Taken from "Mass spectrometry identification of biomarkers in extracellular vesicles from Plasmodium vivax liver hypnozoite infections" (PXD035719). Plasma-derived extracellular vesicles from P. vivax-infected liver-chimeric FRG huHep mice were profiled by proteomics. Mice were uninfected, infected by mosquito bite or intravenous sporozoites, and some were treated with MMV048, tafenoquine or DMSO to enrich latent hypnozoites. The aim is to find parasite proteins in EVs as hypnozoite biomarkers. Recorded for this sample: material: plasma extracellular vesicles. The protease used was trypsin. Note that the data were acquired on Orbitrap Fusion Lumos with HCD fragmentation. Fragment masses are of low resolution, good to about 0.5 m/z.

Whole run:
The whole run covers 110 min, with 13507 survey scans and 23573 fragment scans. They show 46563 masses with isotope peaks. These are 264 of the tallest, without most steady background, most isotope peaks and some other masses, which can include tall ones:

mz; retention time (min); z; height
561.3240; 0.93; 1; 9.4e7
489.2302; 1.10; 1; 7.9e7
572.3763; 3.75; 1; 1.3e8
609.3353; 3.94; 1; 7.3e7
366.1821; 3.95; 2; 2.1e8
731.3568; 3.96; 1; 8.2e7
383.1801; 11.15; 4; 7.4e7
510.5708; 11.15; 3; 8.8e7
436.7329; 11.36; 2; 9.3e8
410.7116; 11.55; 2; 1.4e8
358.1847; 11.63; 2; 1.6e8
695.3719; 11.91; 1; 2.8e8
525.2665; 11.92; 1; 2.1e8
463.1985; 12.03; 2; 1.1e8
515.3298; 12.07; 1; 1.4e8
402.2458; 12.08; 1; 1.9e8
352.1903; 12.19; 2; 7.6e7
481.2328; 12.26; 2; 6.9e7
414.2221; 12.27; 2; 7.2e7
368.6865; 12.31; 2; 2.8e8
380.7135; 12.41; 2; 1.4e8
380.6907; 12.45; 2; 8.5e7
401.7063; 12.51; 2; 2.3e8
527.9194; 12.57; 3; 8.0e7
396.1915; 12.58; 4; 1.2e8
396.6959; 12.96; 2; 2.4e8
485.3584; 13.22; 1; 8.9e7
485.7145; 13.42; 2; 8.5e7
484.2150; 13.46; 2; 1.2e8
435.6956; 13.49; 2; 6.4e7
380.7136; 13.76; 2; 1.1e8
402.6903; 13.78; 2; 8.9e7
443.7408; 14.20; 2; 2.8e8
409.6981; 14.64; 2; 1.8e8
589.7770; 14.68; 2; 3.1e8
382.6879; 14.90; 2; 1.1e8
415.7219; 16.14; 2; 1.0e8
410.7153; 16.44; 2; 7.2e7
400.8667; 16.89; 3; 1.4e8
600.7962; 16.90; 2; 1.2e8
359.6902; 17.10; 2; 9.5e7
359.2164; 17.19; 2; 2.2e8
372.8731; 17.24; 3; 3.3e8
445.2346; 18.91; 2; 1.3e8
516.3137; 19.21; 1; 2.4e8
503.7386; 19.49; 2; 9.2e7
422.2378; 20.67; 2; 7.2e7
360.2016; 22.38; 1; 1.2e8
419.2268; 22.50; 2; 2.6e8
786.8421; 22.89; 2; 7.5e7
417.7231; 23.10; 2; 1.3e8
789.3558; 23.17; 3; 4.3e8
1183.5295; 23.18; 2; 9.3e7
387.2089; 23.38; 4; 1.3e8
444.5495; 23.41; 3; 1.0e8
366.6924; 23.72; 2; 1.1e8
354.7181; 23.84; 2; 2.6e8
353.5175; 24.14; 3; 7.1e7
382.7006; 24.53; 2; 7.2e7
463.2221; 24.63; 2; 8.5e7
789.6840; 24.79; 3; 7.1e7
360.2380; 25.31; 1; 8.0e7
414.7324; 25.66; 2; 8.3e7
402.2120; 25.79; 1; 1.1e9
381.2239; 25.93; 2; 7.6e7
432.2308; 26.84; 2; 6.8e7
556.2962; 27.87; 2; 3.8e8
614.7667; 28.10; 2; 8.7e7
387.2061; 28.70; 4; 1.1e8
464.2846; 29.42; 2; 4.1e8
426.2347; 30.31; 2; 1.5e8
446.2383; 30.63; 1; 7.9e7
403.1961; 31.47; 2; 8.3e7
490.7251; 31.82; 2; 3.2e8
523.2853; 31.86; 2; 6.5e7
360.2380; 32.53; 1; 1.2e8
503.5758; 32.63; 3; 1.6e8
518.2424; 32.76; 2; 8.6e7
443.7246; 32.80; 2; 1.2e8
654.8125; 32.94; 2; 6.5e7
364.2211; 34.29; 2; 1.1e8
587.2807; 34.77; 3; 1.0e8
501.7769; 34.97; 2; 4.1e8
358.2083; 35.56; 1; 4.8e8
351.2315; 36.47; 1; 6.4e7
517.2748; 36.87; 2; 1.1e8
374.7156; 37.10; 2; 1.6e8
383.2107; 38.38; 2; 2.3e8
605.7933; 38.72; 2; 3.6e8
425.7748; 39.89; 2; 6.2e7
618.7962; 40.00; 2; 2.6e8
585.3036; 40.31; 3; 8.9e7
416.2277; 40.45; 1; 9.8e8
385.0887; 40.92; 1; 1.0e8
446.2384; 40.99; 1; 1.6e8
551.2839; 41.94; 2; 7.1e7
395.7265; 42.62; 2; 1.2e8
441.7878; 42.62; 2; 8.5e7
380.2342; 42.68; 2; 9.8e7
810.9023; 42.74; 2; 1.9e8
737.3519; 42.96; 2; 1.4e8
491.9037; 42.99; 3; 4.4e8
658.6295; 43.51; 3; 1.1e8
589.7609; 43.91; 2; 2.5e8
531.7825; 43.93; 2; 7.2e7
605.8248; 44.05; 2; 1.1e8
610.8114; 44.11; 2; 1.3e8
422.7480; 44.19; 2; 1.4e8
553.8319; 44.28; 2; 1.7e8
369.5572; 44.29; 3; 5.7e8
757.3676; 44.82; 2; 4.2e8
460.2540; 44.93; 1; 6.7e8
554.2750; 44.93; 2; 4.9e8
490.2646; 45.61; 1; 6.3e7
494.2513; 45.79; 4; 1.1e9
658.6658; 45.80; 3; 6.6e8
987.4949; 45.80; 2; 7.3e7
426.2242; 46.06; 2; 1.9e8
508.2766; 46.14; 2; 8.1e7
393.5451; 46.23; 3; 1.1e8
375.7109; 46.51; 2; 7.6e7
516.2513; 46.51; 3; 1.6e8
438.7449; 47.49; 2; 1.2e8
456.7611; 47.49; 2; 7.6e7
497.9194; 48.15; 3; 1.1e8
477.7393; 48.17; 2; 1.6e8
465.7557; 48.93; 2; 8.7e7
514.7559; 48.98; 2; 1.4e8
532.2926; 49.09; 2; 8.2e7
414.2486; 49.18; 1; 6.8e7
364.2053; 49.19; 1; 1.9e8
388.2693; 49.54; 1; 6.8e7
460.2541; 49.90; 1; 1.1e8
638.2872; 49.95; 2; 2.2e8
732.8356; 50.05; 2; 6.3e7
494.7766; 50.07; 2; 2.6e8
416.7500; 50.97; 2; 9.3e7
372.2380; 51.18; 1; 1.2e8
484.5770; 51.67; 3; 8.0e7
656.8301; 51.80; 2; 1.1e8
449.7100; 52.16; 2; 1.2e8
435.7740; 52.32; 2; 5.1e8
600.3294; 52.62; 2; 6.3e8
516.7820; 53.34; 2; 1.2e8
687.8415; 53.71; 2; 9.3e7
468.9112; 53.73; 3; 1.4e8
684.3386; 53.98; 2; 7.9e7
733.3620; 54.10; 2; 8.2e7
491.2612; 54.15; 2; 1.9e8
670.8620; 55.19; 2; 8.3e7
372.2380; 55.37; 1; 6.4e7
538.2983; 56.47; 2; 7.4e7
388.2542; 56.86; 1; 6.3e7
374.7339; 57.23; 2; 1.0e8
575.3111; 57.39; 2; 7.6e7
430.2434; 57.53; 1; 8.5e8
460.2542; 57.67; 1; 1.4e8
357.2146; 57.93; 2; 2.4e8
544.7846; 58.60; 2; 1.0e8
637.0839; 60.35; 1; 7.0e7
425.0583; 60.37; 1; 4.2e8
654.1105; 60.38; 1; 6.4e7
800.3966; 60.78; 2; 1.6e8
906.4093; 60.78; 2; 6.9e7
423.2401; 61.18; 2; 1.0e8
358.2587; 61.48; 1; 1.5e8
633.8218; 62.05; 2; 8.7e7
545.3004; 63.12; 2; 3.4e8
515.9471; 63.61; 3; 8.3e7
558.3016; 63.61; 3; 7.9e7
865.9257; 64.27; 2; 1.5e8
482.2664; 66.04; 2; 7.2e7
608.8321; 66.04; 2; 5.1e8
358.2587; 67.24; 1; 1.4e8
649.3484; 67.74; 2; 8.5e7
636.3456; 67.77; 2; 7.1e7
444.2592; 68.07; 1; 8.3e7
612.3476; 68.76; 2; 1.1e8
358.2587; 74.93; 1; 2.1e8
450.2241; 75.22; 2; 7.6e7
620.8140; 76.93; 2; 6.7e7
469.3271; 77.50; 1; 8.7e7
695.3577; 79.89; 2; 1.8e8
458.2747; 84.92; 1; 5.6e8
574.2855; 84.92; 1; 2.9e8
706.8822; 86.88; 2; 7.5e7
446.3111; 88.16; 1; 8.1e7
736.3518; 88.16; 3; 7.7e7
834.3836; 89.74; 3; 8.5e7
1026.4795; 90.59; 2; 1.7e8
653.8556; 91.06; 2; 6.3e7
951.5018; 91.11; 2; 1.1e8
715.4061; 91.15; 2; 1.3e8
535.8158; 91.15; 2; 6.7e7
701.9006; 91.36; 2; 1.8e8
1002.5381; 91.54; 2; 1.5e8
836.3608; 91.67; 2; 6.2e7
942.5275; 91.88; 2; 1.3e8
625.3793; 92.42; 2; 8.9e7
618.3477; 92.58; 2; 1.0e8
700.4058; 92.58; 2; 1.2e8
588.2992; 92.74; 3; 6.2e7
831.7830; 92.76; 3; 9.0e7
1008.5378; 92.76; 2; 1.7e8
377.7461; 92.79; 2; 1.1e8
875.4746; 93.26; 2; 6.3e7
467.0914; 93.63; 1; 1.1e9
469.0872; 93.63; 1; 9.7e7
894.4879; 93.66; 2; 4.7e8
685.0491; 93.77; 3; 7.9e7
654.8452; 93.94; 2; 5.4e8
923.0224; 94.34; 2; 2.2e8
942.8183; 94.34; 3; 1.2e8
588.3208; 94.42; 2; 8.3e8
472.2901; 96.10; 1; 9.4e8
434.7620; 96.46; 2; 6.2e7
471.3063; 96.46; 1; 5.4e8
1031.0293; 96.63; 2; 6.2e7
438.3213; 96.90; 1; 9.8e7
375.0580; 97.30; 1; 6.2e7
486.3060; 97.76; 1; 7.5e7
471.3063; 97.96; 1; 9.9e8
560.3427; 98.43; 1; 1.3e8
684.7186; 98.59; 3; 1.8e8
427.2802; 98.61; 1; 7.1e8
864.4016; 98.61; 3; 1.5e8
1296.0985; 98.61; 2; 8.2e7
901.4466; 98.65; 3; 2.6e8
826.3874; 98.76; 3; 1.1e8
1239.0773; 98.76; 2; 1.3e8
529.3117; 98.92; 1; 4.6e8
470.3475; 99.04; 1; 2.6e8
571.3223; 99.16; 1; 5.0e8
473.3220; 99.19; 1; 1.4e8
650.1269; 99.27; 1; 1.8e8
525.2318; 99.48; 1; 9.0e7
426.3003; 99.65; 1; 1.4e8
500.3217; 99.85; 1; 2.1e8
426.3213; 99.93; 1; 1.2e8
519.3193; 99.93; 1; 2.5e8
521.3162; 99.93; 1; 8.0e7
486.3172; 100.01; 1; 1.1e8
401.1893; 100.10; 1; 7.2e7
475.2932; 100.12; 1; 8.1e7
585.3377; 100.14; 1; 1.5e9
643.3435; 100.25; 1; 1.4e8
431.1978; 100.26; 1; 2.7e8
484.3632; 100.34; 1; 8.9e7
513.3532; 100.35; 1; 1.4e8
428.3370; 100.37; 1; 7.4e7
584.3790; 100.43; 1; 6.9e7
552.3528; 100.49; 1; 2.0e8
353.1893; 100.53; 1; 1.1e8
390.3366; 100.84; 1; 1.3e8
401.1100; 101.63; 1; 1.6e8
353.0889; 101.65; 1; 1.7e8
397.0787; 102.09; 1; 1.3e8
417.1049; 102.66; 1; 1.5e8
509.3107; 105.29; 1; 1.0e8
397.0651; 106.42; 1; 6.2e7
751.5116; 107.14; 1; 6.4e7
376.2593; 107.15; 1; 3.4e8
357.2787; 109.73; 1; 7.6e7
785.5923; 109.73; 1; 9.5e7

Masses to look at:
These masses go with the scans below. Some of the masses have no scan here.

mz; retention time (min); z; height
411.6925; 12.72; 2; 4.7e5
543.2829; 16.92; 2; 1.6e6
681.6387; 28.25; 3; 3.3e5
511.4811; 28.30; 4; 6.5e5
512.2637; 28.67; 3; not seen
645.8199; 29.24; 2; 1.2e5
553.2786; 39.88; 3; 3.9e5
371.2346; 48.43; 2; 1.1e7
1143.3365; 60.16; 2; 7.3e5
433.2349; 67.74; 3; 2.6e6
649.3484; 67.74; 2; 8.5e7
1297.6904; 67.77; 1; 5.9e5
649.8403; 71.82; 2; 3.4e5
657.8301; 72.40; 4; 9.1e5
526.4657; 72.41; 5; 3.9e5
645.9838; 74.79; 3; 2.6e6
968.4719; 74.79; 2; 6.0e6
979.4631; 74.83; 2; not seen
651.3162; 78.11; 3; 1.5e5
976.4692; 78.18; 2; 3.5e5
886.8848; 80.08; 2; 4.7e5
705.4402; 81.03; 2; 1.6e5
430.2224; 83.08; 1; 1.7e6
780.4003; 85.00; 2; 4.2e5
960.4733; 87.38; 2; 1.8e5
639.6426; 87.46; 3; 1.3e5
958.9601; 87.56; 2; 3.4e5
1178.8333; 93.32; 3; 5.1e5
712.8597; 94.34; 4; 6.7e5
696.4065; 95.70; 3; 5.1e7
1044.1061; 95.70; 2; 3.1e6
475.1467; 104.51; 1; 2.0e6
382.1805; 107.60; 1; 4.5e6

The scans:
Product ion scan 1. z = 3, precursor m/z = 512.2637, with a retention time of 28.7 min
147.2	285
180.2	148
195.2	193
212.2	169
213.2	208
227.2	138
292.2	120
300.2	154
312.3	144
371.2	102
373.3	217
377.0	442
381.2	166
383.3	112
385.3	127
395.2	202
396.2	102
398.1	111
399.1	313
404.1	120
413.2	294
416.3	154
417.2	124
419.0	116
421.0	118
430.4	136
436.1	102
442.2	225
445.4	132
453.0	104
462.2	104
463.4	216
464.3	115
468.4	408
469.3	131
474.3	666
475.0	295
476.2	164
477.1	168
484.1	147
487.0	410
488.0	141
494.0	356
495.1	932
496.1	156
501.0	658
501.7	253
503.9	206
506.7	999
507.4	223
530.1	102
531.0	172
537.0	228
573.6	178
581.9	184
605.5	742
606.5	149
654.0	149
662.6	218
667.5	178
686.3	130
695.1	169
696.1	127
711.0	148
Possible identities:
  NPNHFRPEGLPEK - high
Fragment annotation: 147.2 -> y1, 373.3 -> y3, 385.3 -> y7++, 537.0 -> y9++, 605.5 -> y10++, 662.6 -> y11++, 711.0 -> y12++, 474.3 -> y12+++, 212.2 -> b2, 581.9 -> b10++, 695.1 -> b12++, 463.4 -> y8++ or b4, 506.7 -> precursor-H2O+++

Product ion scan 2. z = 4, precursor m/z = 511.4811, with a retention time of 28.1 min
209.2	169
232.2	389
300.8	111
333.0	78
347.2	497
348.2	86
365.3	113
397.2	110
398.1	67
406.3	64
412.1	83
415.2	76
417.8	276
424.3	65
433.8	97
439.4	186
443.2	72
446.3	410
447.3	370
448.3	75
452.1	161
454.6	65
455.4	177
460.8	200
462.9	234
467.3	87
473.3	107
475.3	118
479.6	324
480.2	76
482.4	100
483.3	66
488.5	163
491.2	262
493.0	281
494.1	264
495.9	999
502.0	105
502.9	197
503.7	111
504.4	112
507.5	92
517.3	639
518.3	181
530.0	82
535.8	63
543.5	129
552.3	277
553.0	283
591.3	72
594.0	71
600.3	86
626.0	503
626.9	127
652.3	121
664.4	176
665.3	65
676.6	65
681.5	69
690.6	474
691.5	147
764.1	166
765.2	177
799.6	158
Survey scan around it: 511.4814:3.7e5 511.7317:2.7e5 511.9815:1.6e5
Possible identities:
  HAGVSAELHSNM(+15.99)EM(+15.99)AVDGR - very high
Fragment annotation: 232.2 -> y2, 347.2 -> y3, 446.3 -> y4, 517.3 -> y5, 664.4 -> y6, 209.2 -> b2, 365.3 -> b4, 652.3 -> b7, 452.1 -> b9++, 552.3 -> b11++, 626.0 -> b12++, 690.6 -> b13++, 764.1 -> b14++, 799.6 -> b15++, 543.5 -> b11-H2O++, 681.5 -> b13-H2O++, 424.3 -> a5, 518.3 -> y5 isotope, 665.3 -> y6 isotope

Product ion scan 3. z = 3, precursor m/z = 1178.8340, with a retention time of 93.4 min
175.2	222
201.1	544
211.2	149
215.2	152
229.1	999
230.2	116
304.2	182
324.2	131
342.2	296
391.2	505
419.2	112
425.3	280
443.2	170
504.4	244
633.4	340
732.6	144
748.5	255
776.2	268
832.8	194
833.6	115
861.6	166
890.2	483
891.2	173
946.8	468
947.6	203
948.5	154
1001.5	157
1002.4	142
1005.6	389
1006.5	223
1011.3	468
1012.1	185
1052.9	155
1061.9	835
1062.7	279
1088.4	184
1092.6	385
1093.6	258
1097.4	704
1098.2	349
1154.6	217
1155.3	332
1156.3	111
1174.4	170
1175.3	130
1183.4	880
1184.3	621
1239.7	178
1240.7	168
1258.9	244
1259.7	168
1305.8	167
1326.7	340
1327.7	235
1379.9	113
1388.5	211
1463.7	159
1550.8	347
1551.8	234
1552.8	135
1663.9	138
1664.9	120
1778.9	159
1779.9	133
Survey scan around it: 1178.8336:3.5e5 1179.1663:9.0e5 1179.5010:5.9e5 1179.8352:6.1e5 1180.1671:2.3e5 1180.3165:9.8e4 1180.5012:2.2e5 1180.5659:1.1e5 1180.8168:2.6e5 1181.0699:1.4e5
Possible identities:
  EVITSDDGSDC[+47.9847]GDATELDISHSFSGSLDELSER - low
Fragment annotation: 175.2 -> y1, 304.2 -> y2, 391.2 -> y3, 504.4 -> y4, 633.4 -> y5, 748.5 -> y6, 861.6 -> y7, 948.5 -> y8, 1005.6 -> y9, 1092.6 -> y10, 1239.7 -> y11, 1326.7 -> y12, 1463.7 -> y13, 732.6 -> y13++, 1550.8 -> y14, 776.2 -> y14++, 1663.9 -> y15, 832.8 -> y15++, 1778.9 -> y16, 890.2 -> y16++, 946.8 -> y17++, 1011.3 -> y18++, 1061.9 -> y19++, 1097.4 -> y20++, 1154.6 -> y21++, 1183.4 -> y22++, 1258.9 -> y23++, 1388.5 -> y26++, 229.1 -> b2, 342.2 -> b3, 443.2 -> b4, 211.2 -> b2-H2O, 324.2 -> b3-H2O, 425.3 -> b4-H2O, 1001.5 -> b10-H2O, 201.1 -> a2, 1006.5 -> y9 isotope, 1093.6 -> y10 isotope, 1240.7 -> y11 isotope, 1327.7 -> y12 isotope, 1551.8 -> y14 isotope, 1664.9 -> y15 isotope, 1779.9 -> y16 isotope

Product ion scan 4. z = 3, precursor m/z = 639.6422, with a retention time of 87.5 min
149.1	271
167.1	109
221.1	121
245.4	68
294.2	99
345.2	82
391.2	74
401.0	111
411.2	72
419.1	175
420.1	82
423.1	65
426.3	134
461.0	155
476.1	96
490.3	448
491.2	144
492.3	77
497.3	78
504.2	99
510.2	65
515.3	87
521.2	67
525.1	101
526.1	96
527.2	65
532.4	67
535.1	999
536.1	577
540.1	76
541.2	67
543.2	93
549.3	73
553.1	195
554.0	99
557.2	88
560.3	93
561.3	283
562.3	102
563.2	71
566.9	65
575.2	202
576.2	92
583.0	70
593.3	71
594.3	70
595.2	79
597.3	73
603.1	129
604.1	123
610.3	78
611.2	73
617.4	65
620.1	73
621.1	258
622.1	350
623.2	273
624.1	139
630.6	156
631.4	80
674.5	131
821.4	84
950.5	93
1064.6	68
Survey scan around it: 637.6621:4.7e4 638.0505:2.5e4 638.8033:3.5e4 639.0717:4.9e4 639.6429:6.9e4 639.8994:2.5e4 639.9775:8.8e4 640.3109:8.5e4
Possible identities:
  AGFSETFLNEM(+15.99)IAPVM(+15.99)K - very high
Fragment annotation: 294.2 -> y2, 490.3 -> y4, 561.3 -> y5, 674.5 -> y6, 411.2 -> y7++, 950.5 -> y8, 476.1 -> y8++, 1064.6 -> y9, 593.3 -> b6, 622.1 -> b11++, 345.2 -> b4-H2O, 575.2 -> b6-H2O, 821.4 -> y7 or y14++, 491.2 -> y4 isotope, 562.3 -> y5 isotope, 576.2 -> b6-H2O isotope

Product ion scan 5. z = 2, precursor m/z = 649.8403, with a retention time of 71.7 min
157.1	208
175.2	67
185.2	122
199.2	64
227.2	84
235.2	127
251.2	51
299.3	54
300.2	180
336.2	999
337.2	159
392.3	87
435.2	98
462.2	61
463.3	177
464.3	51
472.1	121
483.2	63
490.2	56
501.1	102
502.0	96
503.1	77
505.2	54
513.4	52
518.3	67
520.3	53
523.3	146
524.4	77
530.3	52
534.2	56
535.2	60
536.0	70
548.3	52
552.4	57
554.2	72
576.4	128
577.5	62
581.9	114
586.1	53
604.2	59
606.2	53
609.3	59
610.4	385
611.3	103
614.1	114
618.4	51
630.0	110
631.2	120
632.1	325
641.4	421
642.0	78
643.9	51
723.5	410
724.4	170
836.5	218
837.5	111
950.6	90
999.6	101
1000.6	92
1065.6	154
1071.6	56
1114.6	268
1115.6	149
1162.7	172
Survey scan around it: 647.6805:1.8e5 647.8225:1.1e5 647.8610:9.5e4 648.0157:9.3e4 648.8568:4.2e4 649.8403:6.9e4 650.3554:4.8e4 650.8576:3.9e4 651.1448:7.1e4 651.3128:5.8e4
Possible identities:
  AIN(+0.98)YLISGYQR - very high
Fragment annotation: 175.2 -> y1, 523.3 -> y4, 610.4 -> y5, 723.5 -> y6, 836.5 -> y7, 999.6 -> y8, 1114.6 -> y9, 185.2 -> b2, 300.2 -> b3, 463.3 -> b4, 576.4 -> b5, 157.1 -> y1-H2O or a2, 464.3 -> b4 isotope, 577.5 -> b5 isotope, 611.3 -> y5 isotope, 724.4 -> y6 isotope, 837.5 -> y7 isotope, 1115.6 -> y9 isotope

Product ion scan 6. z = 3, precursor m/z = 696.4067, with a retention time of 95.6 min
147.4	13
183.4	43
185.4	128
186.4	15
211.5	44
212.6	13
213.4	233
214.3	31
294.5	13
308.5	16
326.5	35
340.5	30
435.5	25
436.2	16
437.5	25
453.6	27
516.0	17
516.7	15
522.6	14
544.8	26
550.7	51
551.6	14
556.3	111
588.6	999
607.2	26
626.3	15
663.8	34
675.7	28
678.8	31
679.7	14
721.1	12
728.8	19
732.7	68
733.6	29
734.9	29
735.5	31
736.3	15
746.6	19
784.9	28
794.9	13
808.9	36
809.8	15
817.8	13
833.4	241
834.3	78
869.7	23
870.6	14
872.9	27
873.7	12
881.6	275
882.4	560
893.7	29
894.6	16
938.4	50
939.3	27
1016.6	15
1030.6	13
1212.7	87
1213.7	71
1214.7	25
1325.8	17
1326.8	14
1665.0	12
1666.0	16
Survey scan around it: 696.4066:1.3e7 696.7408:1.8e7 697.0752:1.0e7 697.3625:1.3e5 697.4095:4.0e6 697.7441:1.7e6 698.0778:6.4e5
Possible identities:
  LVLPPLELPVFHGPGNLFK - very high
Fragment annotation: 675.7 -> y6, 732.7 -> y7, 869.7 -> y8, 435.5 -> y8++, 1212.7 -> y11, 607.2 -> y11++, 663.8 -> y12++, 784.9 -> y14++, 833.4 -> y15++, 881.6 -> y16++, 938.4 -> y17++, 213.4 -> b2, 326.5 -> b3, 678.8 -> b12++, 185.4 -> a2, 733.6 -> y7 isotope, 870.6 -> y8 isotope, 1213.7 -> y11 isotope

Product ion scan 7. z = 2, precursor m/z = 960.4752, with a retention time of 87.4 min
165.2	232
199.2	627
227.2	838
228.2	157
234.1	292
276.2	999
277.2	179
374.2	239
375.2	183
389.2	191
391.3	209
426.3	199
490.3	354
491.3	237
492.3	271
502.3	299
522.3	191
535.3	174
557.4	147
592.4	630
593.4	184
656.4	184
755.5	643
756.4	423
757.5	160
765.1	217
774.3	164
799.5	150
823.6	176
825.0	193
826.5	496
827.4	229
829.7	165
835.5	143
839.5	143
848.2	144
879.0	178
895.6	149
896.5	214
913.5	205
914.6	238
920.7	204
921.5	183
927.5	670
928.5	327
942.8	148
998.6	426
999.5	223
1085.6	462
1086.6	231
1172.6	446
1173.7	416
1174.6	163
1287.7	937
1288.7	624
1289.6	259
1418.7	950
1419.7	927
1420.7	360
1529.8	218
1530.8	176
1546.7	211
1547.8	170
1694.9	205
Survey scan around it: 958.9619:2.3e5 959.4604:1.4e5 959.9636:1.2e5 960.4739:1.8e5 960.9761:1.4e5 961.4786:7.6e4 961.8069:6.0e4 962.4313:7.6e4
Possible identities:
  LLFQMDSSATAYGSTISK - very high
Fragment annotation: 234.1 -> y2, 535.3 -> y5, 592.4 -> y6, 755.5 -> y7, 826.5 -> y8, 927.5 -> y9, 998.6 -> y10, 1085.6 -> y11, 1172.6 -> y12, 1287.7 -> y13, 1418.7 -> y14, 1546.7 -> y15, 227.2 -> b2, 374.2 -> b3, 502.3 -> b4, 835.5 -> b7, 1529.8 -> y15-NH3, 765.1 -> y15-H2O++, 199.2 -> a2, 593.4 -> y6 isotope, 827.4 -> y8 isotope, 928.5 -> y9 isotope, 999.5 -> y10 isotope, 1086.6 -> y11 isotope, 1173.7 -> y12 isotope, 1288.7 -> y13 isotope, 1419.7 -> y14 isotope, 1530.8 -> y15-NH3 isotope, 1547.8 -> y15 isotope

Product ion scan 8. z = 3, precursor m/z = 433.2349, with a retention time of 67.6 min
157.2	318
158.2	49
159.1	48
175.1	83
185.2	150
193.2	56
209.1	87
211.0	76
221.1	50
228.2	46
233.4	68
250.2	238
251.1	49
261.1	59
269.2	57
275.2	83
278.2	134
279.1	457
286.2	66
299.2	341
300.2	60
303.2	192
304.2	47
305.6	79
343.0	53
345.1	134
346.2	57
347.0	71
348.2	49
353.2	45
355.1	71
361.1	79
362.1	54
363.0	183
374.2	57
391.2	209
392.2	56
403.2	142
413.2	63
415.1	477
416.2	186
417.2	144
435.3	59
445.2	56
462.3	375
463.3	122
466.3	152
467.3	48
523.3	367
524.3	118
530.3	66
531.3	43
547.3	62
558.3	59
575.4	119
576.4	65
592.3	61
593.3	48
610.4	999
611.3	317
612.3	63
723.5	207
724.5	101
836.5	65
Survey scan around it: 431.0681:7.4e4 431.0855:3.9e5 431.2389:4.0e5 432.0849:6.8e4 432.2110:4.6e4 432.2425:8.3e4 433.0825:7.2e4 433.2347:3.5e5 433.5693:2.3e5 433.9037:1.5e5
Relative to scan 5, the neutral mass is about 0.98 Da lighter. Recurring here: scan 5's b2, y1, y4, y5, y6 and y7.
Possible identities:
  AINYLISGYQR - very high
Fragment annotation: 175.1 -> y1, 303.2 -> y2, 466.3 -> y3, 523.3 -> y4, 610.4 -> y5, 723.5 -> y6, 836.5 -> y7, 185.2 -> b2, 299.2 -> b3, 462.3 -> b4, 575.4 -> b5, 345.1 -> b6++, 592.3 -> y5-H2O, 445.2 -> b4-NH3, 558.3 -> b5-NH3, 157.2 -> a2 or y1-H2O, 463.3 -> b4 isotope, 467.3 -> y3 isotope, 524.3 -> y4 isotope, 611.3 -> y5 isotope, 724.5 -> y6 isotope

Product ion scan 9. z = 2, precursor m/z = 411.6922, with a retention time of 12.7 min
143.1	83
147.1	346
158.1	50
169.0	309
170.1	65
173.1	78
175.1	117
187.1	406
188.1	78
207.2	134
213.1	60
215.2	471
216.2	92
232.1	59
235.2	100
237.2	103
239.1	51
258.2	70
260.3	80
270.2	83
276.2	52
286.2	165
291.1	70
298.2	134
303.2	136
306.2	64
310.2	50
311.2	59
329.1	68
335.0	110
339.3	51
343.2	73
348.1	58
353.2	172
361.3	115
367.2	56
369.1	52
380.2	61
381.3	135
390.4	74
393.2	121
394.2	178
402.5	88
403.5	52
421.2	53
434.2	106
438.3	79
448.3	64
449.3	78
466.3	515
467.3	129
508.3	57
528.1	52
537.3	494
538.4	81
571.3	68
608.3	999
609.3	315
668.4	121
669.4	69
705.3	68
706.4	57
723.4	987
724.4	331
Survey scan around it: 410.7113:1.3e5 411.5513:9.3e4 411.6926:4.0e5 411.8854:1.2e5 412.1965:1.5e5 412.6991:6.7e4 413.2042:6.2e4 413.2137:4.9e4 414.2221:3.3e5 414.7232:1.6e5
Possible identities:
  VDAAM(+31.99)AGR - high
Fragment annotation: 175.1 -> y1, 232.1 -> y2, 303.2 -> y3, 466.3 -> y4, 537.3 -> y5, 608.3 -> y6, 723.4 -> y7, 215.2 -> b2, 286.2 -> b3, 158.1 -> y1-NH3, 448.3 -> y4-H2O, 449.3 -> y4-NH3, 705.3 -> y7-H2O, 339.3 -> b4-H2O, 187.1 -> a2, 258.2 -> a3, 467.3 -> y4 isotope, 538.4 -> y5 isotope, 609.3 -> y6 isotope, 724.4 -> y7 isotope

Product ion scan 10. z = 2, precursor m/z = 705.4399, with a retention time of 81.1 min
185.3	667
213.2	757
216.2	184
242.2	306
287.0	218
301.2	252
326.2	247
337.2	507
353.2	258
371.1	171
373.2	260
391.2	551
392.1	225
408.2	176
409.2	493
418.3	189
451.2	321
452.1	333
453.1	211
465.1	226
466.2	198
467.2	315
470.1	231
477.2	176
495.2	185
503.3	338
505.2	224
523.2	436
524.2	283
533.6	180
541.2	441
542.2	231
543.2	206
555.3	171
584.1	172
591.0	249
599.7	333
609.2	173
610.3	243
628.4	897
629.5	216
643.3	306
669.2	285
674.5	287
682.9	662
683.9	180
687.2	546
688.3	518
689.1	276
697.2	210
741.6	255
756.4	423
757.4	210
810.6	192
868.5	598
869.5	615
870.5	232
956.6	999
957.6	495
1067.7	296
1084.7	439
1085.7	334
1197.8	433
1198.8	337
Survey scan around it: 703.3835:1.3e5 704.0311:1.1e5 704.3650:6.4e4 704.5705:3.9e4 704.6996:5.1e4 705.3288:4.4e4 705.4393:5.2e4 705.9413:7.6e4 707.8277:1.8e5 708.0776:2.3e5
Possible identities:
  VIIQSQLPIGTLK - high
Fragment annotation: 418.3 -> y4, 628.4 -> y6, 741.6 -> y7, 869.5 -> y8, 956.6 -> y9, 1084.7 -> y10, 1197.8 -> y11, 599.7 -> y11++, 213.2 -> b2, 326.2 -> b3, 242.2 -> y2-H2O, 1067.7 -> y10-NH3, 185.3 -> a2, 629.5 -> y6 isotope, 870.5 -> y8 isotope, 957.6 -> y9 isotope, 1085.7 -> y10 isotope, 1198.8 -> y11 isotope

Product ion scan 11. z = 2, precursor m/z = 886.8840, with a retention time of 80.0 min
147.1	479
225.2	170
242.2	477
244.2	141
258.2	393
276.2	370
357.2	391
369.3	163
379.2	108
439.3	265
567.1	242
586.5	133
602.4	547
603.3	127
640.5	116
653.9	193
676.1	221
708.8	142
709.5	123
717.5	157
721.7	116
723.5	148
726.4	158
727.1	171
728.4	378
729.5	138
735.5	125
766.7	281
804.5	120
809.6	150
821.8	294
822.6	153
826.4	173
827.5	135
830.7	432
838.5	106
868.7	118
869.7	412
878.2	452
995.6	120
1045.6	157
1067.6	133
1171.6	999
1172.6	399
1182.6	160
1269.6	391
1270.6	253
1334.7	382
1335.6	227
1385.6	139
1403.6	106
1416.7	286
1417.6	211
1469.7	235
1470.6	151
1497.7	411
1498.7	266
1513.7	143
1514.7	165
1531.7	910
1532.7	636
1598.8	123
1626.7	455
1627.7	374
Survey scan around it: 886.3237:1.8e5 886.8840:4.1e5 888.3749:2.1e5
Possible identities:
  LQDFSDQLSDYYEK with a sodium ion in place of a proton (+21.982 Da) (unlocalised) - high
Fragment annotation: 147.1 -> y1, 276.2 -> y2, 439.3 -> y3, 602.4 -> y4, 717.5 -> y5, 804.5 -> y6, 1045.6 -> y8, 1182.6 -> y9, 1269.6 -> y10, 1416.7 -> y11, 708.8 -> y11++, 1531.7 -> y12, 766.7 -> y12++, 830.7 -> y13++, 242.2 -> b2, 357.2 -> b3, 728.4 -> b6, 1171.6 -> b10, 1334.7 -> b11, 1497.7 -> b12, 1626.7 -> b13, 258.2 -> y2-H2O, 1513.7 -> y12-H2O, 1514.7 -> y12-NH3, 225.2 -> b2-NH3, 1469.7 -> a12, 1598.8 -> a13, 878.2 -> precursor-H2O++, 603.3 -> y4 isotope, 729.5 -> b6 isotope, 1172.6 -> b10 isotope, 1270.6 -> y10 isotope, 1335.6 -> b11 isotope, 1417.6 -> y11 isotope, 1498.7 -> b12 isotope, 1532.7 -> y12 isotope, 1627.7 -> b13 isotope

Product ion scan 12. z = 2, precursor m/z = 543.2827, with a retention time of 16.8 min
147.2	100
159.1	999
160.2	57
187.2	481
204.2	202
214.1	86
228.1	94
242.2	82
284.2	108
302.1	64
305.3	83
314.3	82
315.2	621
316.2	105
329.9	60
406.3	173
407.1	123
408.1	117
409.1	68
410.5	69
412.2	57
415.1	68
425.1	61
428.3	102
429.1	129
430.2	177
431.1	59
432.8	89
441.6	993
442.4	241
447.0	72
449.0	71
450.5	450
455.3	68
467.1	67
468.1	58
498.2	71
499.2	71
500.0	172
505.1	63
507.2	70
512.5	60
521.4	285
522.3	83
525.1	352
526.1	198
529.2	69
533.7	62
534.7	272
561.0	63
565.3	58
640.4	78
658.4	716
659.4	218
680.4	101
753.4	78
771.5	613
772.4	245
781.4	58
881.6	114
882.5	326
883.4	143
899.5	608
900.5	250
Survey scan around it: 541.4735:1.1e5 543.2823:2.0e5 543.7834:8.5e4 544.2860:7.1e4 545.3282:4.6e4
Possible identities:
  SVQIHDTTGK - very high
Fragment annotation: 147.2 -> y1, 204.2 -> y2, 305.3 -> y3, 406.3 -> y4, 521.4 -> y5, 658.4 -> y6, 329.9 -> y6++, 771.5 -> y7, 899.5 -> y8, 450.5 -> y8++, 500.0 -> y9++, 187.2 -> b2, 315.2 -> b3, 428.3 -> b4, 565.3 -> b5, 680.4 -> b6, 781.4 -> b7, 882.5 -> b8, 640.4 -> y6-H2O, 159.1 -> a2, 522.3 -> y5 isotope, 659.4 -> y6 isotope, 772.4 -> y7 isotope, 883.4 -> b8 isotope, 900.5 -> y8 isotope

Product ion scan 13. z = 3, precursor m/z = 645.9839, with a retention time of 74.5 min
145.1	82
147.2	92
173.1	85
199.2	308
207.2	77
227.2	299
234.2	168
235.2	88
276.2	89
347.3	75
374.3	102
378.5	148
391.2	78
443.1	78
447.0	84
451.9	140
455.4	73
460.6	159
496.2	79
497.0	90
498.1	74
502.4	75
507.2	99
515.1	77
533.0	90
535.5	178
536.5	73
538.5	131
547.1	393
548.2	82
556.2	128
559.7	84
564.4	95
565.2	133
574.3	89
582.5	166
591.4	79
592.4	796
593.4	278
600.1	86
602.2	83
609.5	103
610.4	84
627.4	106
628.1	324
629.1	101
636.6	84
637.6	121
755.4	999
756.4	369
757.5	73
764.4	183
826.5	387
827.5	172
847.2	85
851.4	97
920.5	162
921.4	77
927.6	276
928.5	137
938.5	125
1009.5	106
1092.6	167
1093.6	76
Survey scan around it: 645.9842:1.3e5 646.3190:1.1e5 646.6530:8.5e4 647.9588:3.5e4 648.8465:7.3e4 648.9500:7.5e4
Against scan 7, this peptide measures about 15.99 Da heavier. Shared peaks include that scan's b3, b4, y2, y5, y6, y7, y8 and y9. Shifted by that mass: that scan's b7 to 851.4.
Possible identities:
  LLFQM(+15.99)DSSATAYGSTISK - very high
Fragment annotation: 147.2 -> y1, 234.2 -> y2, 347.3 -> y3, 535.5 -> y5, 592.4 -> y6, 755.4 -> y7, 378.5 -> y7++, 826.5 -> y8, 927.6 -> y9, 227.2 -> b2, 374.3 -> b3, 502.4 -> b4, 764.4 -> b6, 851.4 -> b7, 938.5 -> b8, 1009.5 -> b9, 591.4 -> b11++, 455.4 -> y9-H2O++, 920.5 -> b8-H2O, 496.2 -> b9-H2O++, 1092.6 -> b10-H2O, 547.1 -> b10-H2O++, 582.5 -> b11-H2O++, 199.2 -> a2, 536.5 -> y5 isotope, 593.4 -> y6 isotope, 756.4 -> y7 isotope, 827.5 -> y8 isotope, 928.5 -> y9 isotope

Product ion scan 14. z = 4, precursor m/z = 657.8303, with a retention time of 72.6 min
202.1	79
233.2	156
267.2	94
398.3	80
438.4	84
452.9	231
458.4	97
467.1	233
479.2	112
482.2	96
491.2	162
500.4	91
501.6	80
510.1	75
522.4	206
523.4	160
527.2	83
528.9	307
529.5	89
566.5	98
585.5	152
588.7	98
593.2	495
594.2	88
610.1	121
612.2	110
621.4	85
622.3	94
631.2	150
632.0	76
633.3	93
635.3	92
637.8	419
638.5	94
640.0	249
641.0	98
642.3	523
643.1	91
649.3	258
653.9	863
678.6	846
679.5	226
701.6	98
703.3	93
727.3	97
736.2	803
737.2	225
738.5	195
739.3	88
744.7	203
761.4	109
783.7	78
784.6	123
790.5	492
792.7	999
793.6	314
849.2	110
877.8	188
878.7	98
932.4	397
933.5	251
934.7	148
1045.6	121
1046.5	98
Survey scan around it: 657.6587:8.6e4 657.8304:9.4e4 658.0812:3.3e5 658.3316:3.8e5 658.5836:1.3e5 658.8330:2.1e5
Possible identities:
  M(+15.99)LHEYANGLLDHRVPQTDVTFR - very high
Fragment annotation: 522.4 -> y4, 738.5 -> y6, 610.1 -> y10++, 678.6 -> y11++, 452.9 -> y11+++, 736.2 -> y12++, 491.2 -> y12+++, 792.7 -> y13++, 528.9 -> y13+++, 849.2 -> y14++, 877.8 -> y15++, 744.7 -> y19+++, 790.5 -> y20+++, 398.3 -> b3, 527.2 -> b4, 761.4 -> b6, 438.4 -> b7++, 932.4 -> b8, 467.1 -> b8++, 637.8 -> b11++, 510.1 -> b4-NH3, 233.2 -> a2, 739.3 -> y6 isotope, 933.5 -> b8 isotope

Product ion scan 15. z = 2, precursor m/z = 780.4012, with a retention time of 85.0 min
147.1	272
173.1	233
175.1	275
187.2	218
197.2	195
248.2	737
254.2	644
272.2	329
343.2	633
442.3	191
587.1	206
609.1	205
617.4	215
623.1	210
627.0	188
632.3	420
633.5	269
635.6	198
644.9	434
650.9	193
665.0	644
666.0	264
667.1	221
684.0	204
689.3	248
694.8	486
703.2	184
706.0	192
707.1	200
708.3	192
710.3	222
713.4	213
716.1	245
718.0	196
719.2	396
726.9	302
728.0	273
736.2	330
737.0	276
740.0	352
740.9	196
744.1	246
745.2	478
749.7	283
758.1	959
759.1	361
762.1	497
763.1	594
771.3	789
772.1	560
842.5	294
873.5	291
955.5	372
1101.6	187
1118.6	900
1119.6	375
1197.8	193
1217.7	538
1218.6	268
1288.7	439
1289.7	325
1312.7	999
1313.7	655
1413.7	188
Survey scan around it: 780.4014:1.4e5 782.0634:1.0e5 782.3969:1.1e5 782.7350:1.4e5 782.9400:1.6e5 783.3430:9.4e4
Possible identities:
  ATVAVYLESLQDTK + a sodium ion in place of a proton (+21.982 Da) (site open) - high
Fragment annotation: 147.1 -> y1, 248.2 -> y2, 842.5 -> y7, 955.5 -> y8, 1118.6 -> y9, 1217.7 -> y10, 1288.7 -> y11, 644.9 -> y11++, 745.2 -> y13++, 173.1 -> b2, 272.2 -> b3, 343.2 -> b4, 442.3 -> b5, 1197.8 -> b11, 1312.7 -> b12, 1413.7 -> b13, 1101.6 -> y9-NH3, 254.2 -> b3-H2O, 771.3 -> precursor-H2O++, 1119.6 -> y9 isotope, 1218.6 -> y10 isotope, 1289.7 -> y11 isotope, 1313.7 -> b12 isotope

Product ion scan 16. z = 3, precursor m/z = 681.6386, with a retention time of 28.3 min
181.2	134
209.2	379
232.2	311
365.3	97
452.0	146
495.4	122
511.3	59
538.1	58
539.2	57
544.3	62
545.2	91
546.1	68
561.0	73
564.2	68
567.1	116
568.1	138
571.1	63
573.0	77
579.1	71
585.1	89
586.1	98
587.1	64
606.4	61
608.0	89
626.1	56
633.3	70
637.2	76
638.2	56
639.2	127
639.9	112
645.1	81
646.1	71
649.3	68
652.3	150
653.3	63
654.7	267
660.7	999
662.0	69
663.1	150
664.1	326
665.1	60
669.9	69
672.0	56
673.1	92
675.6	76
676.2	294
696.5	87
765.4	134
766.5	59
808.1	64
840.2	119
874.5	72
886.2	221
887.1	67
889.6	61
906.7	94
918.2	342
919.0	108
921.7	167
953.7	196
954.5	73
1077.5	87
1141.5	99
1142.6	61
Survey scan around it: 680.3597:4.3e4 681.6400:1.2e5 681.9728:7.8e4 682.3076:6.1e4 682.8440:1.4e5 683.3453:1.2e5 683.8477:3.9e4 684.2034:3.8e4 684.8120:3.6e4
Same neutral mass as scan 2, in a different charge state and at about the same time. Recurring here: scan 2's b2, b4, b7, b9++ and y2.
Possible identities:
  HAGVSAELHSNM(+15.99)EM(+15.99)AVDGR - very high
Fragment annotation: 232.2 -> y2, 1141.5 -> y10, 639.9 -> y11++, 696.5 -> y12++, 889.6 -> y16++, 918.2 -> y17++, 953.7 -> y18++, 209.2 -> b2, 365.3 -> b4, 652.3 -> b7, 765.4 -> b8, 452.0 -> b9++, 906.7 -> b17++, 181.2 -> a2, 495.4 -> b10++ or a6, 840.2 -> y15++ or b16-H2O++, 653.3 -> b7 isotope, 766.5 -> b8 isotope, 1142.6 -> y10 isotope

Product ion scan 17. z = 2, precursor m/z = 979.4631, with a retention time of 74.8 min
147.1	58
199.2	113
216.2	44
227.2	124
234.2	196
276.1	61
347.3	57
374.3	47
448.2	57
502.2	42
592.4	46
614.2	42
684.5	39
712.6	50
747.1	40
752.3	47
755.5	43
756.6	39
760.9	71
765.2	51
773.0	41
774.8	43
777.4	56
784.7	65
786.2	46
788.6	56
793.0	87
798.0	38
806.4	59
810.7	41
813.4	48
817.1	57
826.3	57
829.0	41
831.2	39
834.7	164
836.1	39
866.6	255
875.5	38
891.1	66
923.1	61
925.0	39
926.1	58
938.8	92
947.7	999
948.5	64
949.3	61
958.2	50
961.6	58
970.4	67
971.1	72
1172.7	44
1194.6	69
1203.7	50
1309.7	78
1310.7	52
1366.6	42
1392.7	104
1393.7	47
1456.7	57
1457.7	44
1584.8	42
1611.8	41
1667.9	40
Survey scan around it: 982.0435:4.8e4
Compared with scan 13, this peptide measures about 21.98 Da heavier. The peaks in common include scan 13's b2, b3, y1, y2, y3, y6 and y7.
Possible identities:
  LLFQM(+15.99)DSSATAYGSTISK and a sodium ion in place of a proton (+21.982 Da), position not fixed by the fragments - high
Fragment annotation: 147.1 -> y1, 234.2 -> y2, 347.3 -> y3, 448.2 -> y4, 592.4 -> y6, 755.5 -> y7, 1172.7 -> y12, 1309.7 -> y13, 1456.7 -> y14, 1584.8 -> y15, 793.0 -> y15++, 866.6 -> y16++, 923.1 -> y17++, 227.2 -> b2, 374.3 -> b3, 1203.7 -> b11, 1366.6 -> b12, 1611.8 -> b15, 216.2 -> y2-H2O, 199.2 -> a2, 1310.7 -> y13 isotope, 1457.7 -> y14 isotope

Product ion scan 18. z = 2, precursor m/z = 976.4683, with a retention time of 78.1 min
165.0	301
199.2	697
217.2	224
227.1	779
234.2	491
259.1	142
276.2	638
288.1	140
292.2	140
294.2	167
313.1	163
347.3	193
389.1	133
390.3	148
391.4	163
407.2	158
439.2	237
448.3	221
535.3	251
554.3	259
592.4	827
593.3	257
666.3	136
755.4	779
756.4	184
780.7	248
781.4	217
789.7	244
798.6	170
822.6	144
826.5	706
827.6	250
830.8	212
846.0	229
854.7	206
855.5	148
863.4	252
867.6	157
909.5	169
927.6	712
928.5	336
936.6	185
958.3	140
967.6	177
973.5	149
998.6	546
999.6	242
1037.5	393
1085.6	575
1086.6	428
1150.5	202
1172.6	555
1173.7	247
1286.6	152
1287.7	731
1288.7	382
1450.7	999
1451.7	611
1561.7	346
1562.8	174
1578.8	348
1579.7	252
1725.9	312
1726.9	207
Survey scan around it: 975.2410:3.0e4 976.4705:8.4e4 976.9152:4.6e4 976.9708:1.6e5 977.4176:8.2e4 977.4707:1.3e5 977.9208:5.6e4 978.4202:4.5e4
Against scan 7, this peptide measures about 31.99 Da heavier. The peaks in common include that scan's y6, y7, y8, y9, y10, y11, y12 and y13. Shifted by that mass: that scan's b7 to 867.6, y14 to 1450.7, y15 to 1578.8.
Possible identities:
  LLFQM(+31.99)DSSATAYGSTISK - high
Fragment annotation: 234.2 -> y2, 347.3 -> y3, 448.3 -> y4, 535.3 -> y5, 592.4 -> y6, 755.4 -> y7, 826.5 -> y8, 927.6 -> y9, 998.6 -> y10, 1085.6 -> y11, 1172.6 -> y12, 1287.7 -> y13, 1450.7 -> y14, 1578.8 -> y15, 1725.9 -> y16, 863.4 -> y16++, 227.1 -> b2, 867.6 -> b7, 217.2 -> y2-NH3, 909.5 -> y9-H2O, 1561.7 -> y15-NH3, 936.6 -> b8-H2O, 199.2 -> a2, 967.6 -> precursor-H2O++, 593.3 -> y6 isotope, 756.4 -> y7 isotope, 827.6 -> y8 isotope, 928.5 -> y9 isotope, 999.6 -> y10 isotope, 1086.6 -> y11 isotope, 1173.7 -> y12 isotope, 1288.7 -> y13 isotope, 1451.7 -> y14 isotope, 1562.8 -> y15-NH3 isotope, 1579.7 -> y15 isotope, 1726.9 -> y16 isotope

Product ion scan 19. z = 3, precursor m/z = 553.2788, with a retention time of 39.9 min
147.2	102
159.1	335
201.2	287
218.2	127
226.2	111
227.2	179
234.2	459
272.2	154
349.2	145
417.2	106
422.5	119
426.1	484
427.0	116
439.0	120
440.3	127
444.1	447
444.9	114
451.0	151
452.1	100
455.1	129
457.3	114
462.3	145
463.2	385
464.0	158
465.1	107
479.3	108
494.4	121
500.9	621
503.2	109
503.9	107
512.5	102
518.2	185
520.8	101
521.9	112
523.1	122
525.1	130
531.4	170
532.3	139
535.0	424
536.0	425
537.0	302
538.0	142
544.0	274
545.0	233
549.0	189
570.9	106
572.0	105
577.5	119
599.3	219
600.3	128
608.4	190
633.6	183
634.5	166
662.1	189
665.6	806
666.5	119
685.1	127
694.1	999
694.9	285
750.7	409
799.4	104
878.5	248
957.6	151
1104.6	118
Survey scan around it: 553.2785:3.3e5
Possible identities:
  SALGPQM(+15.99)SATVHLDSK - high
  SALGP(+15.99)QMSATVHLDSK - very low
Positional isomers that this scan does not fully resolve.
Fragment annotation (best match): 147.2 -> y1, 234.2 -> y2, 349.2 -> y3, 462.3 -> y4, 599.3 -> y5, 799.4 -> y7, 957.6 -> y9, 479.3 -> y9++, 1104.6 -> y10, 665.6 -> y12++, 444.1 -> y12+++, 694.1 -> y13++, 463.2 -> y13+++, 750.7 -> y14++, 500.9 -> y14+++, 159.1 -> b2, 272.2 -> b3, 426.1 -> b5, 427.0 -> b5 isotope

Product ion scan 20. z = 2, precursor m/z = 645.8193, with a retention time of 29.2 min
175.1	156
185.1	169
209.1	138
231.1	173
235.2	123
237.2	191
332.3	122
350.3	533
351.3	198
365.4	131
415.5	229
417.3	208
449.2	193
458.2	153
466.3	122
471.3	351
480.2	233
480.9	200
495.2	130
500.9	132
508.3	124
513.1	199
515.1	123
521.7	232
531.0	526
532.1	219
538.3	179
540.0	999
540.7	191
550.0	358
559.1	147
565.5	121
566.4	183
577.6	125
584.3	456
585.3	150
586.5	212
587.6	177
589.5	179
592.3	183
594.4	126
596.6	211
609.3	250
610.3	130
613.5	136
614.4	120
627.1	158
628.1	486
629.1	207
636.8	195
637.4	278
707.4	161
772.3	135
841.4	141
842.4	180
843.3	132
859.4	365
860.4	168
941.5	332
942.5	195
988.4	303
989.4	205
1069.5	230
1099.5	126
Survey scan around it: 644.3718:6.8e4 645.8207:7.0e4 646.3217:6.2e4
Possible identities:
  LVHVEEPHTET - very high
Fragment annotation: 584.3 -> y5, 842.4 -> y7, 941.5 -> y8, 540.0 -> y9++, 589.5 -> y10++, 449.2 -> b4, 707.4 -> b6, 231.1 -> y2-H2O, 566.4 -> y5-H2O, 531.0 -> y9-H2O++, 332.3 -> b3-H2O, 350.3 -> b3 or y3, 471.3 -> y8++ or b8++, 636.8 -> precursor-H2O++, 585.3 -> y5 isotope, 942.5 -> y8 isotope

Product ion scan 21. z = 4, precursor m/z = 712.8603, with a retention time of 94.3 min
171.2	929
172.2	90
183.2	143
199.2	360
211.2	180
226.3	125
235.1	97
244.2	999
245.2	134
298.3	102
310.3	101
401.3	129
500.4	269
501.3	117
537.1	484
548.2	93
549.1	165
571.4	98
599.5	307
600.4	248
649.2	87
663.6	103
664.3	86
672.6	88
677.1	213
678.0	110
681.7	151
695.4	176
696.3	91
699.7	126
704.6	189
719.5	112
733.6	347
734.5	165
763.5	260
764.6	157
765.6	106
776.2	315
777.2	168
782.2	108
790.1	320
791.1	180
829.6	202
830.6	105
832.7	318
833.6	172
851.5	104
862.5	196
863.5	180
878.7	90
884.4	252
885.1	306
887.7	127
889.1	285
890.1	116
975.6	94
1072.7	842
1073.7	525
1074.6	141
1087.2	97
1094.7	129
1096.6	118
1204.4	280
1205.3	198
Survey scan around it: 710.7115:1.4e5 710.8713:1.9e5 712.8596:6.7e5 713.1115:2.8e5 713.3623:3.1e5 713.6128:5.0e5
Possible identities:
  VVSM(+15.99)DENFHPLNELIPLVYIQDPK with a sodium ion in place of a proton (+21.982 Da); the site is not settled - high
Fragment annotation: 244.2 -> y2, 600.4 -> y5, 763.5 -> y6, 862.5 -> y7, 975.6 -> y8, 1072.7 -> y9, 537.1 -> y9++, 887.7 -> y15++, 199.2 -> b2, 548.2 -> b5, 776.2 -> b13++, 832.7 -> b14++, 889.1 -> b15++, 226.3 -> y2-H2O, 171.2 -> a2, 764.6 -> y6 isotope, 1073.7 -> y9 isotope

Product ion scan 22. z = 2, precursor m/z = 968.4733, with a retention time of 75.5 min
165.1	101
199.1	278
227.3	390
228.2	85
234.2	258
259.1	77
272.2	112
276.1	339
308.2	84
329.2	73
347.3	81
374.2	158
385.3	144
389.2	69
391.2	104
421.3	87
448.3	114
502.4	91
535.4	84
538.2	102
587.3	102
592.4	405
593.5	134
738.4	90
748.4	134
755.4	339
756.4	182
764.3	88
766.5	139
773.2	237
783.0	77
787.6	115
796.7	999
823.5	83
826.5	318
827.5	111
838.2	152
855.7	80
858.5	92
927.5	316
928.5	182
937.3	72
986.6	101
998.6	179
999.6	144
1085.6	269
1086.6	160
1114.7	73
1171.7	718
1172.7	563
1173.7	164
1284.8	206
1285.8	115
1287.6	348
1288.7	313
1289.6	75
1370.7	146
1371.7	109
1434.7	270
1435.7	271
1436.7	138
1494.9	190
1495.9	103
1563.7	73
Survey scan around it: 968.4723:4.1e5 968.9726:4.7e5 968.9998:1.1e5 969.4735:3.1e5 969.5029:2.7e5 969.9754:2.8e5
Same neutral mass as scan 13, at another charge. The peaks in common include scan 13's b6, y2, y3, y5, y6, y7, y8 and y9.
Possible identities:
  LLFQM(+15.99)DSSATAYGSTISK - very high
Fragment annotation: 234.2 -> y2, 347.3 -> y3, 448.3 -> y4, 535.4 -> y5, 592.4 -> y6, 755.4 -> y7, 826.5 -> y8, 927.5 -> y9, 998.6 -> y10, 1085.6 -> y11, 1287.6 -> y13, 1434.7 -> y14, 855.7 -> y16++, 227.3 -> b2, 374.2 -> b3, 502.4 -> b4, 764.3 -> b6, 329.2 -> y3-H2O, 738.4 -> y7-NH3, 199.1 -> a2, 823.5 -> a7, 593.5 -> y6 isotope, 756.4 -> y7 isotope, 827.5 -> y8 isotope, 928.5 -> y9 isotope, 999.6 -> y10 isotope, 1086.6 -> y11 isotope, 1288.7 -> y13 isotope, 1435.7 -> y14 isotope

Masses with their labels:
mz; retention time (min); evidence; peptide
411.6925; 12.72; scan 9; VDAAM(+31.99)AGR
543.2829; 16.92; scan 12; SVQIHDTTGK
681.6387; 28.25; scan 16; HAGVSAELHSNM(+15.99)EM(+15.99)AVDGR
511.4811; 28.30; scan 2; HAGVSAELHSNM(+15.99)EM(+15.99)AVDGR
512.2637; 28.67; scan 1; NPNHFRPEGLPEK
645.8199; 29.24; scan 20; LVHVEEPHTET
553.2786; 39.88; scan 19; SALGPQM(+15.99)SATVHLDSK (site uncertain)
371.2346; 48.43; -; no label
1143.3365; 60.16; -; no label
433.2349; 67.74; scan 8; AINYLISGYQR
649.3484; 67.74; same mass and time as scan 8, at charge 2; AINYLISGYQR
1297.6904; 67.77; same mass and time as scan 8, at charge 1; AINYLISGYQR
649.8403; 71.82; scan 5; AIN(+0.98)YLISGYQR
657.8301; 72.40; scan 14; M(+15.99)LHEYANGLLDHRVPQTDVTFR
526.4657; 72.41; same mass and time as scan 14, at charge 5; M(+15.99)LHEYANGLLDHRVPQTDVTFR
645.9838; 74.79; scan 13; LLFQM(+15.99)DSSATAYGSTISK
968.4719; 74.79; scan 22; LLFQM(+15.99)DSSATAYGSTISK
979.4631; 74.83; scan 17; LLFQM(+15.99)DSSATAYGSTISK with a sodium ion in place of a proton (+21.982 Da) (unlocalised)
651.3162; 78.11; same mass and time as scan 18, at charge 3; LLFQM(+31.99)DSSATAYGSTISK
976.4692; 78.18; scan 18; LLFQM(+31.99)DSSATAYGSTISK
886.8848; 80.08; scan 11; LQDFSDQLSDYYEK + a sodium ion in place of a proton (+21.982 Da) (site open)
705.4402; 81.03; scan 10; VIIQSQLPIGTLK
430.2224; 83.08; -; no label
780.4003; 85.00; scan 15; ATVAVYLESLQDTK with a sodium ion in place of a proton (+21.982 Da); the site is not settled
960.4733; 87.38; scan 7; LLFQMDSSATAYGSTISK
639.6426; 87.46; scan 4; AGFSETFLNEM(+15.99)IAPVM(+15.99)K
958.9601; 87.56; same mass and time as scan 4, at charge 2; AGFSETFLNEM(+15.99)IAPVM(+15.99)K
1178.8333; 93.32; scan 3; EVITSDDGSDC[+47.9847]GDATELDISHSFSGSLDELSER (only a guess)
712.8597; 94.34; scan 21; VVSM(+15.99)DENFHPLNELIPLVYIQDPK with a sodium ion in place of a proton (+21.982 Da) (unlocalised)
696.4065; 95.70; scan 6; LVLPPLELPVFHGPGNLFK
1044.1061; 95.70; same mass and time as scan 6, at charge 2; LVLPPLELPVFHGPGNLFK
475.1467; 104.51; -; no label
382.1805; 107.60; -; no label